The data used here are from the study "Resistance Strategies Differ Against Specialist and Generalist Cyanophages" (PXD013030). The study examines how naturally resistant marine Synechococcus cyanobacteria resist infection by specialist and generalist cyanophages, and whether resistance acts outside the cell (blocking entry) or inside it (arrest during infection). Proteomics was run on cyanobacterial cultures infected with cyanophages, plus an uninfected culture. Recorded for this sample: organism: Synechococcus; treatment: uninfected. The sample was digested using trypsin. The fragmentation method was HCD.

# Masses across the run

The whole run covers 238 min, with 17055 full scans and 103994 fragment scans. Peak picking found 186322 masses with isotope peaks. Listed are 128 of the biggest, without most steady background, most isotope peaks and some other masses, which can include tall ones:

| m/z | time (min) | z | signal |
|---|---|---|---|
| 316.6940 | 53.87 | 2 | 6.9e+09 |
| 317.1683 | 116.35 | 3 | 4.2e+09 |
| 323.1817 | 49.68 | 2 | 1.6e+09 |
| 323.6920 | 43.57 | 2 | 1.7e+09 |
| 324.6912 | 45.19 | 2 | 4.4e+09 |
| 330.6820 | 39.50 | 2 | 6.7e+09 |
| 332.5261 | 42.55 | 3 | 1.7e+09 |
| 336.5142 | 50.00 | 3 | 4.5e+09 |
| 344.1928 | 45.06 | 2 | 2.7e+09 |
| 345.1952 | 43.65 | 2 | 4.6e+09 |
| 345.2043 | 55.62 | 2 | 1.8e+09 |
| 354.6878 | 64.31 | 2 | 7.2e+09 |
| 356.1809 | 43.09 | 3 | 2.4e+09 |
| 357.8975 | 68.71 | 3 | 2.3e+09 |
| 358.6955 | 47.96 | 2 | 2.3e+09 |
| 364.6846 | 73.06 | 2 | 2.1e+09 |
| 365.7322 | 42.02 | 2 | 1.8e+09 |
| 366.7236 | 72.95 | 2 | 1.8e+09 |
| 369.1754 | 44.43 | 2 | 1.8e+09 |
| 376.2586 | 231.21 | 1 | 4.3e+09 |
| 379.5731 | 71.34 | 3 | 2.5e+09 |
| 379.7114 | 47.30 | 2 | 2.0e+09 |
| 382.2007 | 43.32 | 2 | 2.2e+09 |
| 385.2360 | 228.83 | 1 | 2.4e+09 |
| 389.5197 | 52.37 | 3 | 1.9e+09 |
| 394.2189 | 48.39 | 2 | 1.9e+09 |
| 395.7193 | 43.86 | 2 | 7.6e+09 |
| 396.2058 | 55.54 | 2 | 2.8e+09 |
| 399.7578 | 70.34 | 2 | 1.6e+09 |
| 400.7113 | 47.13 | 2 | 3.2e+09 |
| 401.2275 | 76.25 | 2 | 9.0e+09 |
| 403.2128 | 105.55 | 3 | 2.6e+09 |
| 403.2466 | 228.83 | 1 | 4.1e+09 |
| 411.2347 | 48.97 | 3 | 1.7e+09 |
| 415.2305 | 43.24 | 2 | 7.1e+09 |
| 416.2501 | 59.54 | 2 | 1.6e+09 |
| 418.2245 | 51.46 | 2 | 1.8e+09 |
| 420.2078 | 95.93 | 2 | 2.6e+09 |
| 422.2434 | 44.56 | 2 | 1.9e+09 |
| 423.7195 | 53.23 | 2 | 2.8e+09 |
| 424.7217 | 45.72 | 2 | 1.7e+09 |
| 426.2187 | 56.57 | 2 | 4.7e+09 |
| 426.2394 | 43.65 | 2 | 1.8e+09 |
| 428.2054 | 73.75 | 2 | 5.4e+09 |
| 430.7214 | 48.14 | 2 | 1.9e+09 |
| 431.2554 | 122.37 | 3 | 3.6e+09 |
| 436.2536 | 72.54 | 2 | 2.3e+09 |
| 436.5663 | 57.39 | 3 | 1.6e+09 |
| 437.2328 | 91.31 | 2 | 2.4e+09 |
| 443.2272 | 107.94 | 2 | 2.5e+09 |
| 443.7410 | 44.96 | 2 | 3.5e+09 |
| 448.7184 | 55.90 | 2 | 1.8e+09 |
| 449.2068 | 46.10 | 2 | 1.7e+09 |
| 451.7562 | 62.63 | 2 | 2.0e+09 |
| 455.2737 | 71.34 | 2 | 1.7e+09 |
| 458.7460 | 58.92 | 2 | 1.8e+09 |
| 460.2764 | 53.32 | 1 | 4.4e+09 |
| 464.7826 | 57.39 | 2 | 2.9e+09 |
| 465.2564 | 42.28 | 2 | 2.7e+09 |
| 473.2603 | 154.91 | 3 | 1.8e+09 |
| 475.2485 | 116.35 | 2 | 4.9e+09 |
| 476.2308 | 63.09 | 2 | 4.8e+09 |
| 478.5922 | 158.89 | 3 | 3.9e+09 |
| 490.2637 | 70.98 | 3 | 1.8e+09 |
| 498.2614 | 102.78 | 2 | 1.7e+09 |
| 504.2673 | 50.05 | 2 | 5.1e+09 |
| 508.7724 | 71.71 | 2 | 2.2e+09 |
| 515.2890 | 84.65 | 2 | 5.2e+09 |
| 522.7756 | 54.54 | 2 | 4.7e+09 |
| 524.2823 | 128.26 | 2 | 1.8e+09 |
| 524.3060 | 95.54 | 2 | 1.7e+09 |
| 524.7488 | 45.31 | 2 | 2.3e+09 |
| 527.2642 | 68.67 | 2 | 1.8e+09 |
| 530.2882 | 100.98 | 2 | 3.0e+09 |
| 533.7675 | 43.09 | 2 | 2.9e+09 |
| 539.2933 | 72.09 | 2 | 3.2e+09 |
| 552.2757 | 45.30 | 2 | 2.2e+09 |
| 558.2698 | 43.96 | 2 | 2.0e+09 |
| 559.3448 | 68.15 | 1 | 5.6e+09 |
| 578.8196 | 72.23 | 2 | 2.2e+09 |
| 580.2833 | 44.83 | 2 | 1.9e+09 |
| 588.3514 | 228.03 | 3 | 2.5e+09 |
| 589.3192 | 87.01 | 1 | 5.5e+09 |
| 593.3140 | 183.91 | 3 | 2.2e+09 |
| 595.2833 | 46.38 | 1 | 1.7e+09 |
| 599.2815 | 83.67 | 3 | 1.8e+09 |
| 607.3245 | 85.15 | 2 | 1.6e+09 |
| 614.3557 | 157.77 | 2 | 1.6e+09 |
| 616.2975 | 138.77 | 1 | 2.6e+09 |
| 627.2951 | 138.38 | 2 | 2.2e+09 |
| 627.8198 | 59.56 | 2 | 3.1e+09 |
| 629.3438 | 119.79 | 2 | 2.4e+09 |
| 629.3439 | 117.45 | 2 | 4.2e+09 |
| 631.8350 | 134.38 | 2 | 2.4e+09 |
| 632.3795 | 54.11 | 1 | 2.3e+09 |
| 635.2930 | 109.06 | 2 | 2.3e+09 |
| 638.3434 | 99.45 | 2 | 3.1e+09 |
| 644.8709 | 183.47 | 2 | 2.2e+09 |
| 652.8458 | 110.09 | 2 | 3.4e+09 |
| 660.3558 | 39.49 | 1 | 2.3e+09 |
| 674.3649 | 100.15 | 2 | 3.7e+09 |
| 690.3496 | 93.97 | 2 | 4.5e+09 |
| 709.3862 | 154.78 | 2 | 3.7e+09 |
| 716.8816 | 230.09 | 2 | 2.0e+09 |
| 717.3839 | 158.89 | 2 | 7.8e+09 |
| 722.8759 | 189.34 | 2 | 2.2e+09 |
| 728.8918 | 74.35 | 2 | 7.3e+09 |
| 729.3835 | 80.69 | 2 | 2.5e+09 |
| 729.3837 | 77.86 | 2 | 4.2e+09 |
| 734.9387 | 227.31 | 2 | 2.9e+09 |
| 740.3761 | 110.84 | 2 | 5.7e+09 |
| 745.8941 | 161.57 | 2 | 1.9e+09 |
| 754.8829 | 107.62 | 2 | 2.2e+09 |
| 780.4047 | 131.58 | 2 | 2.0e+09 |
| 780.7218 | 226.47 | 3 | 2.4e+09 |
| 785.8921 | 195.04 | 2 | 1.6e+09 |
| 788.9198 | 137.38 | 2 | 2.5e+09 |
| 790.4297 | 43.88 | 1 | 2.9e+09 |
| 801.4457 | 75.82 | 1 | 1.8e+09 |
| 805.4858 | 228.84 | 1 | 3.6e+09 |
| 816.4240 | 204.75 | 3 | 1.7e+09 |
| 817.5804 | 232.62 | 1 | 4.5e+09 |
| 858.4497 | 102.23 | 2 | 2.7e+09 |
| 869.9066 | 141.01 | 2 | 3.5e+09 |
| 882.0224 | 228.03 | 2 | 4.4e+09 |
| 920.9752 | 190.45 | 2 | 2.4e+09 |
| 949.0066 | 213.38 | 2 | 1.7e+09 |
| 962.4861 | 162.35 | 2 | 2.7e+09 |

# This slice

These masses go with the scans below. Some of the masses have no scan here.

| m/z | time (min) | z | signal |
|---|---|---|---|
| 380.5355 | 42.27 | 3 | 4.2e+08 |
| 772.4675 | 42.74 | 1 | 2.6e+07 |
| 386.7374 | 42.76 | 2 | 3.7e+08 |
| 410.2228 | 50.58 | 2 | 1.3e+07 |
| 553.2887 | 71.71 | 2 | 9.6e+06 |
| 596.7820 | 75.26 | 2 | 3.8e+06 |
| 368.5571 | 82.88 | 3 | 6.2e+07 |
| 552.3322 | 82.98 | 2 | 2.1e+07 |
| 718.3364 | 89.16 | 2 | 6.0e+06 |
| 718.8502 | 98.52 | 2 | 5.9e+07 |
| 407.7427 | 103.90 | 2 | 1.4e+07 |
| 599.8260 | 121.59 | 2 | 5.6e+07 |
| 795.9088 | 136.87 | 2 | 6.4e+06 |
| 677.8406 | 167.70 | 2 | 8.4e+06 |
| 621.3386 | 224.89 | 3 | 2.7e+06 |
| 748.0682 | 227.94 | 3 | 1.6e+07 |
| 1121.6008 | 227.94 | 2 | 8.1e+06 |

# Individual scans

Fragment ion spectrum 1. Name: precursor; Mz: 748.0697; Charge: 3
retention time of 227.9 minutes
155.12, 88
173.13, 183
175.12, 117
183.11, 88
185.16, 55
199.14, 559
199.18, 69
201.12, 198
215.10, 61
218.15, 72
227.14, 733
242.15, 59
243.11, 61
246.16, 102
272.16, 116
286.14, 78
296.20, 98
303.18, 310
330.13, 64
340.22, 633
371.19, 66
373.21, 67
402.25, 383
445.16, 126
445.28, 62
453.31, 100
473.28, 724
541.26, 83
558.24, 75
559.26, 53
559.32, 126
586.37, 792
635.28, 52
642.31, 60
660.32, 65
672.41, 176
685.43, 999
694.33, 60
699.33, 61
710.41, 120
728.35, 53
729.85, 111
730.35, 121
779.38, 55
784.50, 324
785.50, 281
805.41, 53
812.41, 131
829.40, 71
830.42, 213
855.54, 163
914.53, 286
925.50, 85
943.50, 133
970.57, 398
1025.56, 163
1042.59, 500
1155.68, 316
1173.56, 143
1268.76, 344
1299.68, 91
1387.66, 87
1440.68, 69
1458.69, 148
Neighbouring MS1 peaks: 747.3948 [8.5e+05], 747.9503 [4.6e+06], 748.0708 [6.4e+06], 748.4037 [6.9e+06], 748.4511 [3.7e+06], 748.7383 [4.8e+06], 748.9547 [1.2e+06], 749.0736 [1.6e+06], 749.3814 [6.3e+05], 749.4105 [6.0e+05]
Matches:
- SLATGETGLIDDVDAVVLAVGAR (99%)
Peak identities: 685.43: y7 | 586.37: y6 | 473.28: y5 | 199.14: int. VV | 970.57: y10 | 402.25: y4 | 784.50: y8 | 303.18: y3 | 830.42: b9 | 201.12: b2 | 173.13: a2 | 855.54: y9 | 1458.69: b15 | 1173.56: b12 | 943.50: b10 | 812.41: b9-H2O | 445.16: int. DDVD | 175.12: y1 | 272.16: b3 | 246.16: y2 | 1299.68: y13 | 183.11: b2-H2O | 1387.66: b14 | 925.50: b10-H2O | 541.26: b6-H2O | 286.14: int. VDA | 1440.68: b15-H2O | 373.21: b4 | 660.32: b7 | 330.13: int. DDV | 699.33: b8-H2O | 215.10: int. DV | 642.31: b7-H2O

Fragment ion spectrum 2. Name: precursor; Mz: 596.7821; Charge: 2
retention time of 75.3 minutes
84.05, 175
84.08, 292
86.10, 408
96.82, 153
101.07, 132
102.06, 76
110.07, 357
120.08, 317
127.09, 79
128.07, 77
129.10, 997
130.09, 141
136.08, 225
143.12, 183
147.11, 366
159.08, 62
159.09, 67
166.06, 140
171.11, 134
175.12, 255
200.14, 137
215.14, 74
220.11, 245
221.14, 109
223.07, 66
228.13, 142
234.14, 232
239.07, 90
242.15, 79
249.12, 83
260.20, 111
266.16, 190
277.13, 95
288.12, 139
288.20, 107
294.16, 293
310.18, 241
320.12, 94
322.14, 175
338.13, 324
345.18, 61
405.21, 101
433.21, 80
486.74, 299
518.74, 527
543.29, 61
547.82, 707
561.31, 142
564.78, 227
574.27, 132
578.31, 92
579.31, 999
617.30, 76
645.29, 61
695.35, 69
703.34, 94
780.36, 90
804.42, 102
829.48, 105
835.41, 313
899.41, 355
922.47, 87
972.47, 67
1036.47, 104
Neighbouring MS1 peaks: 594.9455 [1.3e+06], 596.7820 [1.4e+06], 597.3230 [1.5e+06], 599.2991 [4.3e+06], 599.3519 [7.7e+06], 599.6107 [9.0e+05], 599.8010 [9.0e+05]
Matches:
- [Carbamidomethyl]-VHGM[Oxidation]FWQSK (85%)
Peak identities: 129.10: a1 | 518.74: y8²⁺ | 147.11: y1 | 110.07: immonium H | 899.41: y7 | 120.08: immonium F | 835.41: y7-CH4SO | 486.74: y8-CH4SO²⁺ | 294.16: b2 | 84.08: immonium K-NH3 | 234.14: y2 | 564.78: prec-CH4SO²⁺ | 266.16: a2 | 84.05: immonium Q-NH3 | 130.09: y1-NH3 | 101.07: immonium Q | 1036.47: y8 | 695.35: y5 | 159.09: immonium W | 972.47: y8-CH4SO | 345.18: y3-NH3 | 645.29: b5

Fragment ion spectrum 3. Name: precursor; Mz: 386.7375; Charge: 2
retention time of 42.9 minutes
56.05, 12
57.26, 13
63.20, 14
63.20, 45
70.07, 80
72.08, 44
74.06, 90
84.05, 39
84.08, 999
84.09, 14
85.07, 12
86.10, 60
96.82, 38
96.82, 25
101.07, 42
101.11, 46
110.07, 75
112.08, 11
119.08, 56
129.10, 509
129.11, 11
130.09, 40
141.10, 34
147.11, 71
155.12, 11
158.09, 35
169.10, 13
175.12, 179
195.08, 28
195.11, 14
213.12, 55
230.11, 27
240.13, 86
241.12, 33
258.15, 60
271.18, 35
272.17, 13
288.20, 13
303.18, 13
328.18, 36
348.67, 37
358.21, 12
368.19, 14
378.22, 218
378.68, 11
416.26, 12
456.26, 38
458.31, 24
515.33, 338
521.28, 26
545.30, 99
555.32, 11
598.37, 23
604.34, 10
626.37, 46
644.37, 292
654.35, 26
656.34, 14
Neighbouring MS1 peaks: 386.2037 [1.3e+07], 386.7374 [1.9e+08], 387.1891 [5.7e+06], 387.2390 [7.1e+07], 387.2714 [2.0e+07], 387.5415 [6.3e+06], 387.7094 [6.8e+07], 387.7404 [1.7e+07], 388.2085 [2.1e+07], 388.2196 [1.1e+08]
Matches:
- KEGAVLR (99%)
Peak identities: 84.08: immonium K-NH3 | 515.33: y5 | 644.37: y6 | 378.22: prec-NH3²⁺ | 175.12: y1 | 240.13: b2-H2O | 258.15: b2 | 86.10: immonium L/I | 626.37: y6-H2O | 101.11: a1 | 72.08: immonium V | 84.05: immonium E-H2O | 271.18: y2-NH3 | 158.09: y1-NH3 | 241.12: b2-NH3 | 458.31: y4 | 368.19: b4-H2O | 288.20: y2 | 129.11: immonium R

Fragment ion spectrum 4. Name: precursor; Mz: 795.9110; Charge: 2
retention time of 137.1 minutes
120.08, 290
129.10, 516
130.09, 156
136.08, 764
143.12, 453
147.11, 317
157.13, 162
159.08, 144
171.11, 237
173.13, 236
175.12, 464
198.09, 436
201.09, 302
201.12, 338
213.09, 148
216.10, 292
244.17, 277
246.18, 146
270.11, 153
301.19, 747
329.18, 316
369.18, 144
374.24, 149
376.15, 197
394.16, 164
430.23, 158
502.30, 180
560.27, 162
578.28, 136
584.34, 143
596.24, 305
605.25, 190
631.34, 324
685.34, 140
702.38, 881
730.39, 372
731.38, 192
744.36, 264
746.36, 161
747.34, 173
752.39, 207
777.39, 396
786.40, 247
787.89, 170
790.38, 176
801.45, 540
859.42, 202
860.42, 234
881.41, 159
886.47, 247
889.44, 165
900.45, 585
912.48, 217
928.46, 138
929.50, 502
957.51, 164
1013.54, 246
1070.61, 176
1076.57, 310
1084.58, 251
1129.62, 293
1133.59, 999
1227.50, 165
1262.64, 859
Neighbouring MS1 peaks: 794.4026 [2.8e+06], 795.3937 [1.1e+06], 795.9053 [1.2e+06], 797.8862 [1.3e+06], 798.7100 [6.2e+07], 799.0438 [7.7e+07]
Matches:
- ASGIEGFQVAEQQVK (99%)
Peak identities: 1133.59: y10 | 702.38: y6 | 1262.64: y11 | 301.19: a4 | 801.45: y7 | 129.10: y1-H2O | 929.50: y8 | 198.09: b3-H2O | 631.34: y5 | 147.11: y1 | 329.18: b4 | 1076.57: y9 | 216.10: b3 | 120.08: immonium F | 912.48: y8-NH3 | 502.30: y4 | 790.38: b8 | 889.44: b9 | 130.09: y1-NH3 | 374.24: y3 | 246.18: y2 | 159.08: b2

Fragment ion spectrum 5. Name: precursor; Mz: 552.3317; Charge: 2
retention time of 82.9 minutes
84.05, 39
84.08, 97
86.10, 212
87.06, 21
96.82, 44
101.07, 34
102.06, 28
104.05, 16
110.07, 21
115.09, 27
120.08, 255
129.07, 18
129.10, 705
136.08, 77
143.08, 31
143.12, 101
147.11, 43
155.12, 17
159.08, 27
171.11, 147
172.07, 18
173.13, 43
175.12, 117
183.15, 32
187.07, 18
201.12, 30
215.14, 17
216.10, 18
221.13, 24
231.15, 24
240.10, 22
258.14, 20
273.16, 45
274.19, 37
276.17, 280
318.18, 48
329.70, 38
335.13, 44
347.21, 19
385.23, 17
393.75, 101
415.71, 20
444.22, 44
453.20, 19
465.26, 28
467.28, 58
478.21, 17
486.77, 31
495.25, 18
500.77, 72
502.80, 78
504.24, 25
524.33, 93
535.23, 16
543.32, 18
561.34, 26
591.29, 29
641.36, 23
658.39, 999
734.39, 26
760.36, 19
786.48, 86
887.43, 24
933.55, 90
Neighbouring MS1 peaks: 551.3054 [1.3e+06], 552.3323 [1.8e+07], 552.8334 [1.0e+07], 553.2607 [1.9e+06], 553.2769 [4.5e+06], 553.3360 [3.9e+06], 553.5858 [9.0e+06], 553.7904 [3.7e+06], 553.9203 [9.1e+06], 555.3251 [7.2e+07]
Matches:
- VAFKPTATIR (99%)
Peak identities: 658.39: y6 | 276.17: int. FK | 120.08: immonium F | 86.10: immonium L/I | 171.11: b2 | 175.12: y1 | 393.75: y7²⁺ | 143.12: a2 | 84.08: immonium K-NH3 | 933.55: y8 | 786.48: y7 | 502.80: y9²⁺ | 467.28: y8²⁺ | 318.18: b3 | 329.70: y6²⁺ | 561.34: y5 | 641.36: y6-NH3 | 347.21: int. AFK | 215.14: int. TI | 385.23: y7-NH3²⁺

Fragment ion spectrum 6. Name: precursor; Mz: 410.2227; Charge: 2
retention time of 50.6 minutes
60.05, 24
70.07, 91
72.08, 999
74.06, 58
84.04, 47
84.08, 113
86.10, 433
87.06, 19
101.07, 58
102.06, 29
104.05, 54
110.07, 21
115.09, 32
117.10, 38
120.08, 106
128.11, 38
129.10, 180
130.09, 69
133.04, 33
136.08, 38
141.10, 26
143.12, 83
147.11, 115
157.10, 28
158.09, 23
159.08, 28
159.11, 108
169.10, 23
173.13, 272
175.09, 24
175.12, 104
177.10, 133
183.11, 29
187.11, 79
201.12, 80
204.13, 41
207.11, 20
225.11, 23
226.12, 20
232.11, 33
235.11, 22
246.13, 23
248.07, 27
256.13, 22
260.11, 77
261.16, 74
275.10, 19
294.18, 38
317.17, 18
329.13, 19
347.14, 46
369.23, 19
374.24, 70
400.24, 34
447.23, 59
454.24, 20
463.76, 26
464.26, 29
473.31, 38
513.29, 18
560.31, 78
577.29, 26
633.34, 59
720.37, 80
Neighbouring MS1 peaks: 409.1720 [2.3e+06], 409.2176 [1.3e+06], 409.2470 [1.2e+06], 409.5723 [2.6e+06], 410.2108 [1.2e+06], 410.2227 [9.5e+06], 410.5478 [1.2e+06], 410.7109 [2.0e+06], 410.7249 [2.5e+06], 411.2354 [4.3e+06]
Matches:
- VSC[Carbamidomethyl]VLNK (99%)
Peak identities: 72.08: immonium V | 86.10: immonium L/I | 129.10: y1-H2O | 147.11: y1 | 84.08: immonium K-NH3 | 159.11: a2 | 720.37: y6 | 187.11: b2 | 260.11: int. C[Carbamidomethyl]V | 261.16: y2 | 374.24: y3 | 130.09: y1-NH3 | 633.34: y5 | 347.14: b3 | 473.31: y4 | 133.04: immonium C(cam) | 232.11: int. C[Carbamidomethyl]V-CO | 248.07: int. SC[Carbamidomethyl] | 60.05: immonium S | 169.10: b2-H2O | 87.06: immonium N | 329.13: b3-H2O | 317.17: y5²⁺

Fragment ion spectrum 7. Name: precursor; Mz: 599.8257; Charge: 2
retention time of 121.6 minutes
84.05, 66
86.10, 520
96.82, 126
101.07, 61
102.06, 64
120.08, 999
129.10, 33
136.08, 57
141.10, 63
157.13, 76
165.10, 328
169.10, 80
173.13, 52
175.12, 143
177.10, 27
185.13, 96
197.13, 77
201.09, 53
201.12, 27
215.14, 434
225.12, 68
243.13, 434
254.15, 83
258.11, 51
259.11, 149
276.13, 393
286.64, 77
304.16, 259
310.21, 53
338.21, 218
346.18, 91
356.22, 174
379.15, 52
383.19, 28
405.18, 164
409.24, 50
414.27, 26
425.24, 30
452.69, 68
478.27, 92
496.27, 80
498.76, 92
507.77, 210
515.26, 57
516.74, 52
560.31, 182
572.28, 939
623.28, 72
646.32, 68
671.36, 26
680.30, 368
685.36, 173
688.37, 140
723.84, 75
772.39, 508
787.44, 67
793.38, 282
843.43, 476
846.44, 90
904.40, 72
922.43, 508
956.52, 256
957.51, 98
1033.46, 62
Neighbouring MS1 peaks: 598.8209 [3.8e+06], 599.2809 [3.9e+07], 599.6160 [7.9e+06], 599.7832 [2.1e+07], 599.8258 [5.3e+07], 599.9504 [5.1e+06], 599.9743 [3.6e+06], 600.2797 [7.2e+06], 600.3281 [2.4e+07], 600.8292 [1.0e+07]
Matches:
- ELLASLPEGNR (99%)
Peak identities: 572.28: y5 | 86.10: immonium L/I | 772.39: y7 | 843.43: y8 | 243.13: b2 | 215.14: a2 | 956.52: y9 | 338.21: b3-H2O | 356.22: b3 | 685.36: y6 | 175.12: y1 | 185.13: int. LA | 346.18: y3 | 496.27: b5-H2O | 286.64: y5²⁺ | 157.13: int. LA-CO | 225.12: b2-H2O | 84.05: immonium E-H2O | 102.06: a1 | 173.13: int. SL-CO | 409.24: b4-H2O | 201.12: int. SL

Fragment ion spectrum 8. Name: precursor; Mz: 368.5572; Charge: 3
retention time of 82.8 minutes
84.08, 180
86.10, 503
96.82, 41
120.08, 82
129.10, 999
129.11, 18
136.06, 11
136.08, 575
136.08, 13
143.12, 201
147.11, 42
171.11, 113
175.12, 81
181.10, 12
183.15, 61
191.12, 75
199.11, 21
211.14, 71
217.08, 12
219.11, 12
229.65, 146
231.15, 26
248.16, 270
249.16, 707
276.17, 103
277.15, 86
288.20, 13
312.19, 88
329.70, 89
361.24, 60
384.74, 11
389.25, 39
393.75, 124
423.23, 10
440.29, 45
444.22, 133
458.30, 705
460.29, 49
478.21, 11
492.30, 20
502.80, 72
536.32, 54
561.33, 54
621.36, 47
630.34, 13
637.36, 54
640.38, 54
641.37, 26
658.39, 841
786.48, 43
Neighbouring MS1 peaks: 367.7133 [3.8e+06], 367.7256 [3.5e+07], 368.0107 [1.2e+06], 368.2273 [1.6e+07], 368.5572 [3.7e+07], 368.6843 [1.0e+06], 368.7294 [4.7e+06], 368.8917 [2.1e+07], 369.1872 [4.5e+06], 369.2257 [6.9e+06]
The same neutral mass as scan 5, in a different charge state and at about the same time. Recurring here: scan 5's b2, y1, y5, y6, y6²⁺, y7, y7²⁺ and y9²⁺.
Matches:
- VAFKPTATIR (99%)
Peak identities: 658.39: y6 | 86.10: immonium L/I | 143.12: a2 | 84.08: immonium K-NH3 | 393.75: y7²⁺ | 171.11: b2 | 329.70: y6²⁺ | 120.08: immonium F | 175.12: y1 | 502.80: y9²⁺ | 640.38: y6-H2O | 561.33: y5 | 460.29: y4 | 786.48: y7 | 389.25: y3 | 288.20: y2 | 384.74: y7-H2O²⁺

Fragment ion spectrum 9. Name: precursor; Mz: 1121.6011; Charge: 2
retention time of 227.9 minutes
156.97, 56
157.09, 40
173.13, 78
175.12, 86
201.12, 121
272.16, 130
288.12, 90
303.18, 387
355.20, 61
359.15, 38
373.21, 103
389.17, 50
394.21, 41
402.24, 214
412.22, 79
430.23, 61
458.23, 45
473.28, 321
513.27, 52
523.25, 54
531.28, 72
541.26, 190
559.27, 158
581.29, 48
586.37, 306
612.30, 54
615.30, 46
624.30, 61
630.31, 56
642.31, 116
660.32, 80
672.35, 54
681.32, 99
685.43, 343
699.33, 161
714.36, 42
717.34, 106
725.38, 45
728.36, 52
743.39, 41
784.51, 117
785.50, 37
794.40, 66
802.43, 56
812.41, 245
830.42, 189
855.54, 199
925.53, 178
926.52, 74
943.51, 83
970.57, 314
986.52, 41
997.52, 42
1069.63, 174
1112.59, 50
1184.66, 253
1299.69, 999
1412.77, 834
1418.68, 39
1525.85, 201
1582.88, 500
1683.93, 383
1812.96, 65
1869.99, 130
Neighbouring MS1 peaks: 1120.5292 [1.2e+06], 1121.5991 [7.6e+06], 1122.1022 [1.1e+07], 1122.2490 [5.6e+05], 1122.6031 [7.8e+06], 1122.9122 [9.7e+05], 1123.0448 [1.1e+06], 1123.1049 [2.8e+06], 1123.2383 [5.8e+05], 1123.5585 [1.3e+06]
Same neutral mass as scan 1, at another charge and at about the same time. Recurring here: that scan's y3, y4, y5, y6, y7, y9, y10 and y13.
Matches:
- SLATGETGLIDDVDAVVLAVGAR (99%)
Peak identities: 1299.69: y13 | 1412.77: y14 | 1582.88: y16 | 303.18: y3 | 1683.93: y17 | 685.43: y7 | 473.28: y5 | 970.57: y10 | 586.37: y6 | 1184.66: y12 | 812.41: b9-H2O | 402.24: y4 | 1525.85: y15 | 855.54: y9 | 541.26: b6-H2O | 830.42: b9 | 1069.63: y11 | 699.33: b8-H2O | 559.27: b6 | 272.16: b3 | 1869.99: y19 | 201.12: b2 | 642.31: b7-H2O | 717.34: b8 | 373.21: b4 | 288.12: int. TGE | 175.12: y1 | 943.51: b10 | 660.32: b7 | 412.22: b5-H2O | 173.13: a2 | 531.28: a6 | 1812.96: y18 | 430.23: b5 | 355.20: b4-H2O | 802.43: a9 | 1112.59: prec-H2O²⁺ | 389.17: int. TGET

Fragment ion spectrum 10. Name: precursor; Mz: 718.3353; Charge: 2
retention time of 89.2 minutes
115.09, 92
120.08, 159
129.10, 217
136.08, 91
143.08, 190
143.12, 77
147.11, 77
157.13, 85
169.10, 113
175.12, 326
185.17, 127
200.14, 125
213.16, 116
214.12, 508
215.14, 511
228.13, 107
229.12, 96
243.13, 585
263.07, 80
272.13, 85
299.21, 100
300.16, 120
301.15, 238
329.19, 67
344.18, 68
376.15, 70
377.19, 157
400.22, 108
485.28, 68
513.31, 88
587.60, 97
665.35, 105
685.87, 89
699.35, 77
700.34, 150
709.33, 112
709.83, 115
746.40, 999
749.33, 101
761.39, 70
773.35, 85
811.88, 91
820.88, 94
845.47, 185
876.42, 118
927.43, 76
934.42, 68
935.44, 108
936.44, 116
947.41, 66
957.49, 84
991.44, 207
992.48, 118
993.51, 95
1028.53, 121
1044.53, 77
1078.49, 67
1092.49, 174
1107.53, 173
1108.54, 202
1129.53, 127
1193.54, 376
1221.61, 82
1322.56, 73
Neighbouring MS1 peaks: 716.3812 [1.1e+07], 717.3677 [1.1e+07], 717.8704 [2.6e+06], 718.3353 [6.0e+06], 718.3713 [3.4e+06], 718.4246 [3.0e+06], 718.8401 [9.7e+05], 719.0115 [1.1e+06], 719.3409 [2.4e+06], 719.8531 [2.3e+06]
Matches:
- IETTDDTM[Oxidation]LVN[Ammonia-loss]GK (70%)
Peak identities: 243.13: b2 | 215.14: a2 | 1193.54: y11 | 301.15: y3 | 129.10: y1-H2O | 991.44: y9 | 1092.49: y10 | 1129.53: y11-CH4SO | 876.42: y8 | 709.83: prec-H2O²⁺ isotope | 709.33: prec-H2O²⁺ | 400.22: y4 | 147.11: y1 | 761.39: y7 | 344.18: b3

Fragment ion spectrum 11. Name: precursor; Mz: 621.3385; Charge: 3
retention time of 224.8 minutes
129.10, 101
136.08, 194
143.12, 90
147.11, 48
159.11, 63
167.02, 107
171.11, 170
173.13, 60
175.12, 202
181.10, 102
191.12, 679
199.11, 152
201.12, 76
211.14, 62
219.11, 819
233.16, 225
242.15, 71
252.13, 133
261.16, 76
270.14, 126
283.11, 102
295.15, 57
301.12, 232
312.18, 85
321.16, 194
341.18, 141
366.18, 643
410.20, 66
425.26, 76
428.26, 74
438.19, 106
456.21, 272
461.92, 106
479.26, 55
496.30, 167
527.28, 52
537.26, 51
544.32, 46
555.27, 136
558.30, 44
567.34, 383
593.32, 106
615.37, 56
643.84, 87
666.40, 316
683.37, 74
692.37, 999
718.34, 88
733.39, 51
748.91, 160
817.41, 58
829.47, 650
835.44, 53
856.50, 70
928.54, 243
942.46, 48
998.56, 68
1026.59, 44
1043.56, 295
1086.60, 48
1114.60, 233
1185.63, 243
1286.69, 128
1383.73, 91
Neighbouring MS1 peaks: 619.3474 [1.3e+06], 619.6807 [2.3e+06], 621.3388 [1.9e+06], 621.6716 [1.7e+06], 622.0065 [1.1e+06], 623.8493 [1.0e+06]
Matches:
- AFFLPTAADVYVAALHR (99%)
Peak identities: 692.37: y13²⁺ | 219.11: b2 | 191.12: a2 | 829.47: y7 | 366.18: b3 | 567.34: y5 | 666.40: y6 | 1043.56: y9 | 456.21: int. PTAAD | 1185.63: y11 | 928.54: y8 | 1114.60: y10 | 233.16: int. FL-CO | 175.12: y1 | 136.08: immonium Y | 171.11: int. VA | 496.30: y4 | 748.91: y14²⁺ | 199.11: int. PT | 341.18: int. PTAA | 555.27: int. PTAADV | 252.13: int. PTA-H2O | 1286.69: y12 | 270.14: int. PTA | 593.32: y11²⁺ | 181.10: int. PT-H2O | 1383.73: y13 | 143.12: int. VA-CO | 643.84: y12²⁺ | 312.18: y2 | 425.26: y3 | 261.16: int. FL | 683.37: y13-H2O²⁺ | 242.15: int. VAA | 211.14: int. LP | 295.15: int. FF | 479.26: b4 | 835.44: b16-H2O²⁺ | 558.30: b5-H2O

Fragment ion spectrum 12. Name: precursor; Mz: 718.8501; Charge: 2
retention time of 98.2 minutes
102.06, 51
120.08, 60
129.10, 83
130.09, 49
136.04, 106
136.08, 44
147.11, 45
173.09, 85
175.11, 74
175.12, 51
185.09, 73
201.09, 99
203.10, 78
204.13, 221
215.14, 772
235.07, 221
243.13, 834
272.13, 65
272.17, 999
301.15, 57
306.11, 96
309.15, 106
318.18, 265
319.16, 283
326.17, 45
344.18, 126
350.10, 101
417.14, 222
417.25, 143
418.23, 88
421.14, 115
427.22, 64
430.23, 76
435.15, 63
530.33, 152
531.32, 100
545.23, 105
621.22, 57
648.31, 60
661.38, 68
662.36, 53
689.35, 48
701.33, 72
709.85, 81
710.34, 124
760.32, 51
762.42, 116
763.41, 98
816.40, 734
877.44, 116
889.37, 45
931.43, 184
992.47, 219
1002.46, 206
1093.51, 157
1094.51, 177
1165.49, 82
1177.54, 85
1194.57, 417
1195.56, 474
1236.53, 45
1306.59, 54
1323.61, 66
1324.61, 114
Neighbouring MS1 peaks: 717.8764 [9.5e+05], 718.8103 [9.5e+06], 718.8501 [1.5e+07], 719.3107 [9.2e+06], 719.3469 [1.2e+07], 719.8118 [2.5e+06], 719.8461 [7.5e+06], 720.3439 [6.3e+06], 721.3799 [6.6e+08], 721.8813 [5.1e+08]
Matches:
- IETTDDTMLVNGK (99%)
Peak identities: 243.13: b2 | 215.14: a2 | 1194.57: y11 | 318.18: y3 | 204.13: y2 | 992.47: y9 | 1094.51: y10 isotope | 1093.51: y10 | 530.33: y5 | 417.25: y4 | 344.18: b3 | 710.34: prec-NH3²⁺ | 762.42: y7 | 877.44: y8 | 1177.54: y11-NH3 | 129.10: y1-H2O | 709.85: prec-H2O²⁺ | 203.10: int. TT | 175.11: int. TT-CO | 185.09: int. TT-H2O | 1323.61: y12 | 427.22: b4-H2O | 301.15: y3-NH3 | 1306.59: y12-NH3 | 102.06: immonium E | 130.09: y1-NH3 | 889.37: b8-H2O | 326.17: b3-H2O | 147.11: y1

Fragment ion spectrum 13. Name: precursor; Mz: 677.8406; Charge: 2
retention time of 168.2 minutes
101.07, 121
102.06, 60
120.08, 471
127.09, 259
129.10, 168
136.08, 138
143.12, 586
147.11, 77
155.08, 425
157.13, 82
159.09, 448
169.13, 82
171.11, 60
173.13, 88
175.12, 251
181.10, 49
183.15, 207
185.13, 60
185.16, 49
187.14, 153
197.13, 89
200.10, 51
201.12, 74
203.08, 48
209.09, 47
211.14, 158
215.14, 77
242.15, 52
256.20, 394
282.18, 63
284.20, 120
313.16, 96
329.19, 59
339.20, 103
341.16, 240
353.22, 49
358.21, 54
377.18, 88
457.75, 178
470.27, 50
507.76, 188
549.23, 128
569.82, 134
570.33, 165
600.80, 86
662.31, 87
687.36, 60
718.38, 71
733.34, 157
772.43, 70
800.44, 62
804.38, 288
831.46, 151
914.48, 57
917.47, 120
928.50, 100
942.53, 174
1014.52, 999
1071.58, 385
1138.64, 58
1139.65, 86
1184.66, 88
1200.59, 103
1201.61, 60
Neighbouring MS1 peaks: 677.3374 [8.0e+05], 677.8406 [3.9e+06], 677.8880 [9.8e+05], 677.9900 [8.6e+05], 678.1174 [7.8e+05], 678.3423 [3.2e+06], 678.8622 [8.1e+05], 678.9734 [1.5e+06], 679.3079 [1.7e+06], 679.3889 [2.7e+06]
Matches:
- GPWPIAALGDSDR (99%)
Peak identities: 1014.52: y10 | 143.12: int. LG-CO | 159.09: immonium W | 155.08: b2 | 804.38: y8 | 127.09: a2 | 175.12: y1 | 341.16: b3 | 183.15: int. PI-CO | 507.76: y10²⁺ | 211.14: int. PI | 733.34: y7 | 549.23: y5 | 917.47: y9 | 1200.59: y11 | 313.16: a3 | 377.18: y3 | 662.31: y6 | 600.80: y11²⁺ | 157.13: int. IA-CO | 282.18: int. PIA | 185.13: int. IA | 171.11: int. LG | 242.15: int. ALG | 353.22: int. PIAA

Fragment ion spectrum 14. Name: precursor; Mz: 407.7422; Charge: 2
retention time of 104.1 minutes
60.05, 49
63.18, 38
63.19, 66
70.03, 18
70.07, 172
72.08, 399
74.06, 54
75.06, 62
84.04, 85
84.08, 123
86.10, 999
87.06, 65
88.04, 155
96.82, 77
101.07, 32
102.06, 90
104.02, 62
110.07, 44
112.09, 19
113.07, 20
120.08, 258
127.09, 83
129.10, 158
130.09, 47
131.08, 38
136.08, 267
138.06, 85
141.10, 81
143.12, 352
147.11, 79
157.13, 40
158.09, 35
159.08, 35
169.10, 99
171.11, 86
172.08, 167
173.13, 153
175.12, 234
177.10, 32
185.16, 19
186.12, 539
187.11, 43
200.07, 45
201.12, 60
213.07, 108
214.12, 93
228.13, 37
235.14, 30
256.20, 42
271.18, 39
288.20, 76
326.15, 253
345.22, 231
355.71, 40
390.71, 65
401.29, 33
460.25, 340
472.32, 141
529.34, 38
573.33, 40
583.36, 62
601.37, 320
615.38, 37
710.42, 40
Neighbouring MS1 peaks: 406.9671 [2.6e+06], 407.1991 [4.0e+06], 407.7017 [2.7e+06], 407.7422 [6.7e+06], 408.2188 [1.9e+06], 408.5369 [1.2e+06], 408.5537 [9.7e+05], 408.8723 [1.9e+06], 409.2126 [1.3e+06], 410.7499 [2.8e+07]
Matches:
- NVEALLR (99%)
Peak identities: 86.10: immonium L/I | 186.12: a2 | 72.08: immonium V | 601.37: y5 | 175.12: y1 | 472.32: y4 | 214.12: b2 | 102.06: immonium E | 84.04: immonium E-H2O | 288.20: y2 | 87.06: a1 | 583.36: y5-H2O | 271.18: y2-NH3 | 158.09: y1-NH3 | 401.29: y3 | 112.09: immonium R-NH3

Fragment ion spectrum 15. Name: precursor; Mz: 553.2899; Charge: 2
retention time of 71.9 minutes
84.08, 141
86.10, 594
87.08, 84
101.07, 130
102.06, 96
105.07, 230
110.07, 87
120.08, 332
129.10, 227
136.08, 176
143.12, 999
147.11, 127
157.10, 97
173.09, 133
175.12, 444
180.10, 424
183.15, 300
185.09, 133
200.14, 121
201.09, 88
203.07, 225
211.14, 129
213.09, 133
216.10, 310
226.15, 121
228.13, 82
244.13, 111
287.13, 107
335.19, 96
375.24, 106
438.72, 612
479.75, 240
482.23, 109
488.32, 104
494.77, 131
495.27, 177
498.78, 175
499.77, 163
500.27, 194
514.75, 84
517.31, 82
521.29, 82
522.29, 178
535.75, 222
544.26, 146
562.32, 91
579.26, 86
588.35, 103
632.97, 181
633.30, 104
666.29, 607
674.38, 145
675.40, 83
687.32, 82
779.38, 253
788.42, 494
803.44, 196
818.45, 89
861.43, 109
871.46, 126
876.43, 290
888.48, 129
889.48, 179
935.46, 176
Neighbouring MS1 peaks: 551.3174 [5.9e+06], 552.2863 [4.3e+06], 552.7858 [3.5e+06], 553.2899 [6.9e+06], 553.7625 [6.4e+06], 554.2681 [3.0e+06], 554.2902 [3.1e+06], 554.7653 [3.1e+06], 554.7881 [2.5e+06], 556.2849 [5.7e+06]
Matches:
- [Carbamidomethyl]-LM[Oxidation]NGEITVR (40%)
Peak identities: 143.12: a1 | 86.10: immonium L/I | 788.42: y7 | 175.12: y1 | 935.46: y8 | 674.38: y6 | 871.46: y8-CH4SO | 375.24: y3 | 488.32: y4 | 102.06: immonium E | 521.29: prec-CH4SO²⁺

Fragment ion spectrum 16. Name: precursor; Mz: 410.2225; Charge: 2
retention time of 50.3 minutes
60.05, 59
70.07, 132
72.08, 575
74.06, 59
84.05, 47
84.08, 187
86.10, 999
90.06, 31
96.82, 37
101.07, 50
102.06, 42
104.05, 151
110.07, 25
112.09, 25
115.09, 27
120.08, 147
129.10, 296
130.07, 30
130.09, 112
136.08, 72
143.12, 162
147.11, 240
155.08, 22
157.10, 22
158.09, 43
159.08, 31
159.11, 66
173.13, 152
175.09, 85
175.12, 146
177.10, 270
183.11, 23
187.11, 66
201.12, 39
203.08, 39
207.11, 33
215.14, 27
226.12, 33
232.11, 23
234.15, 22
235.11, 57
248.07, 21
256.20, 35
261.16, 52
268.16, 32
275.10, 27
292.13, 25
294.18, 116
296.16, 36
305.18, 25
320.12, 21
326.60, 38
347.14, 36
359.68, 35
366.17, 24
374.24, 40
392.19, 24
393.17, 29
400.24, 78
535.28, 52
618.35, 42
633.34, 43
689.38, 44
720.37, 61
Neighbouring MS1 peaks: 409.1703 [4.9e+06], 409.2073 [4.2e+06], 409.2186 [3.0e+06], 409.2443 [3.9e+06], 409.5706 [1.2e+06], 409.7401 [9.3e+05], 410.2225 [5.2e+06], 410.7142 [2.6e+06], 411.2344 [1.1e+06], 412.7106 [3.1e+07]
Same precursor as scan 6 and at about the same time. Shared peaks include scan 6's b2, b3, y1, y2, y3, y5 and y6.
Matches:
- VSC[Carbamidomethyl]VLNK (99%)
Peak identities: 86.10: immonium L/I | 72.08: immonium V | 129.10: y1-H2O | 147.11: y1 | 84.08: immonium K-NH3 | 130.09: y1-NH3 | 187.11: b2 | 159.11: a2 | 720.37: y6 | 60.05: immonium S | 261.16: y2 | 633.34: y5 | 374.24: y3 | 347.14: b3 | 248.07: int. SC[Carbamidomethyl]

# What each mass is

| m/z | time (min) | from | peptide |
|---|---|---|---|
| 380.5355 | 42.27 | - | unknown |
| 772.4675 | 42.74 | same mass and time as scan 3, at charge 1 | KEGAVLR |
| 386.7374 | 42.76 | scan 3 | KEGAVLR |
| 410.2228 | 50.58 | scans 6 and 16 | VSC[Carbamidomethyl]VLNK |
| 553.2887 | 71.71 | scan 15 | [Carbamidomethyl]-LM[Oxidation]NGEITVR (only a guess) |
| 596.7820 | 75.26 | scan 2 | [Carbamidomethyl]-VHGM[Oxidation]FWQSK |
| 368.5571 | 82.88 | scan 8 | VAFKPTATIR |
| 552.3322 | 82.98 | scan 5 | VAFKPTATIR |
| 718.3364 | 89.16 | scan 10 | IETTDDTM[Oxidation]LVN[Ammonia-loss]GK (uncertain) |
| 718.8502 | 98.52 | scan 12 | IETTDDTMLVNGK |
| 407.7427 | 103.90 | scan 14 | NVEALLR |
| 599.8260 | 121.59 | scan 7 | ELLASLPEGNR |
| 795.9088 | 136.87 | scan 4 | ASGIEGFQVAEQQVK |
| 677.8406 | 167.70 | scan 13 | GPWPIAALGDSDR |
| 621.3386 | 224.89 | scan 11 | AFFLPTAADVYVAALHR |
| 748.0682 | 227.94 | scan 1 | SLATGETGLIDDVDAVVLAVGAR |
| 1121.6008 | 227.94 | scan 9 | SLATGETGLIDDVDAVVLAVGAR |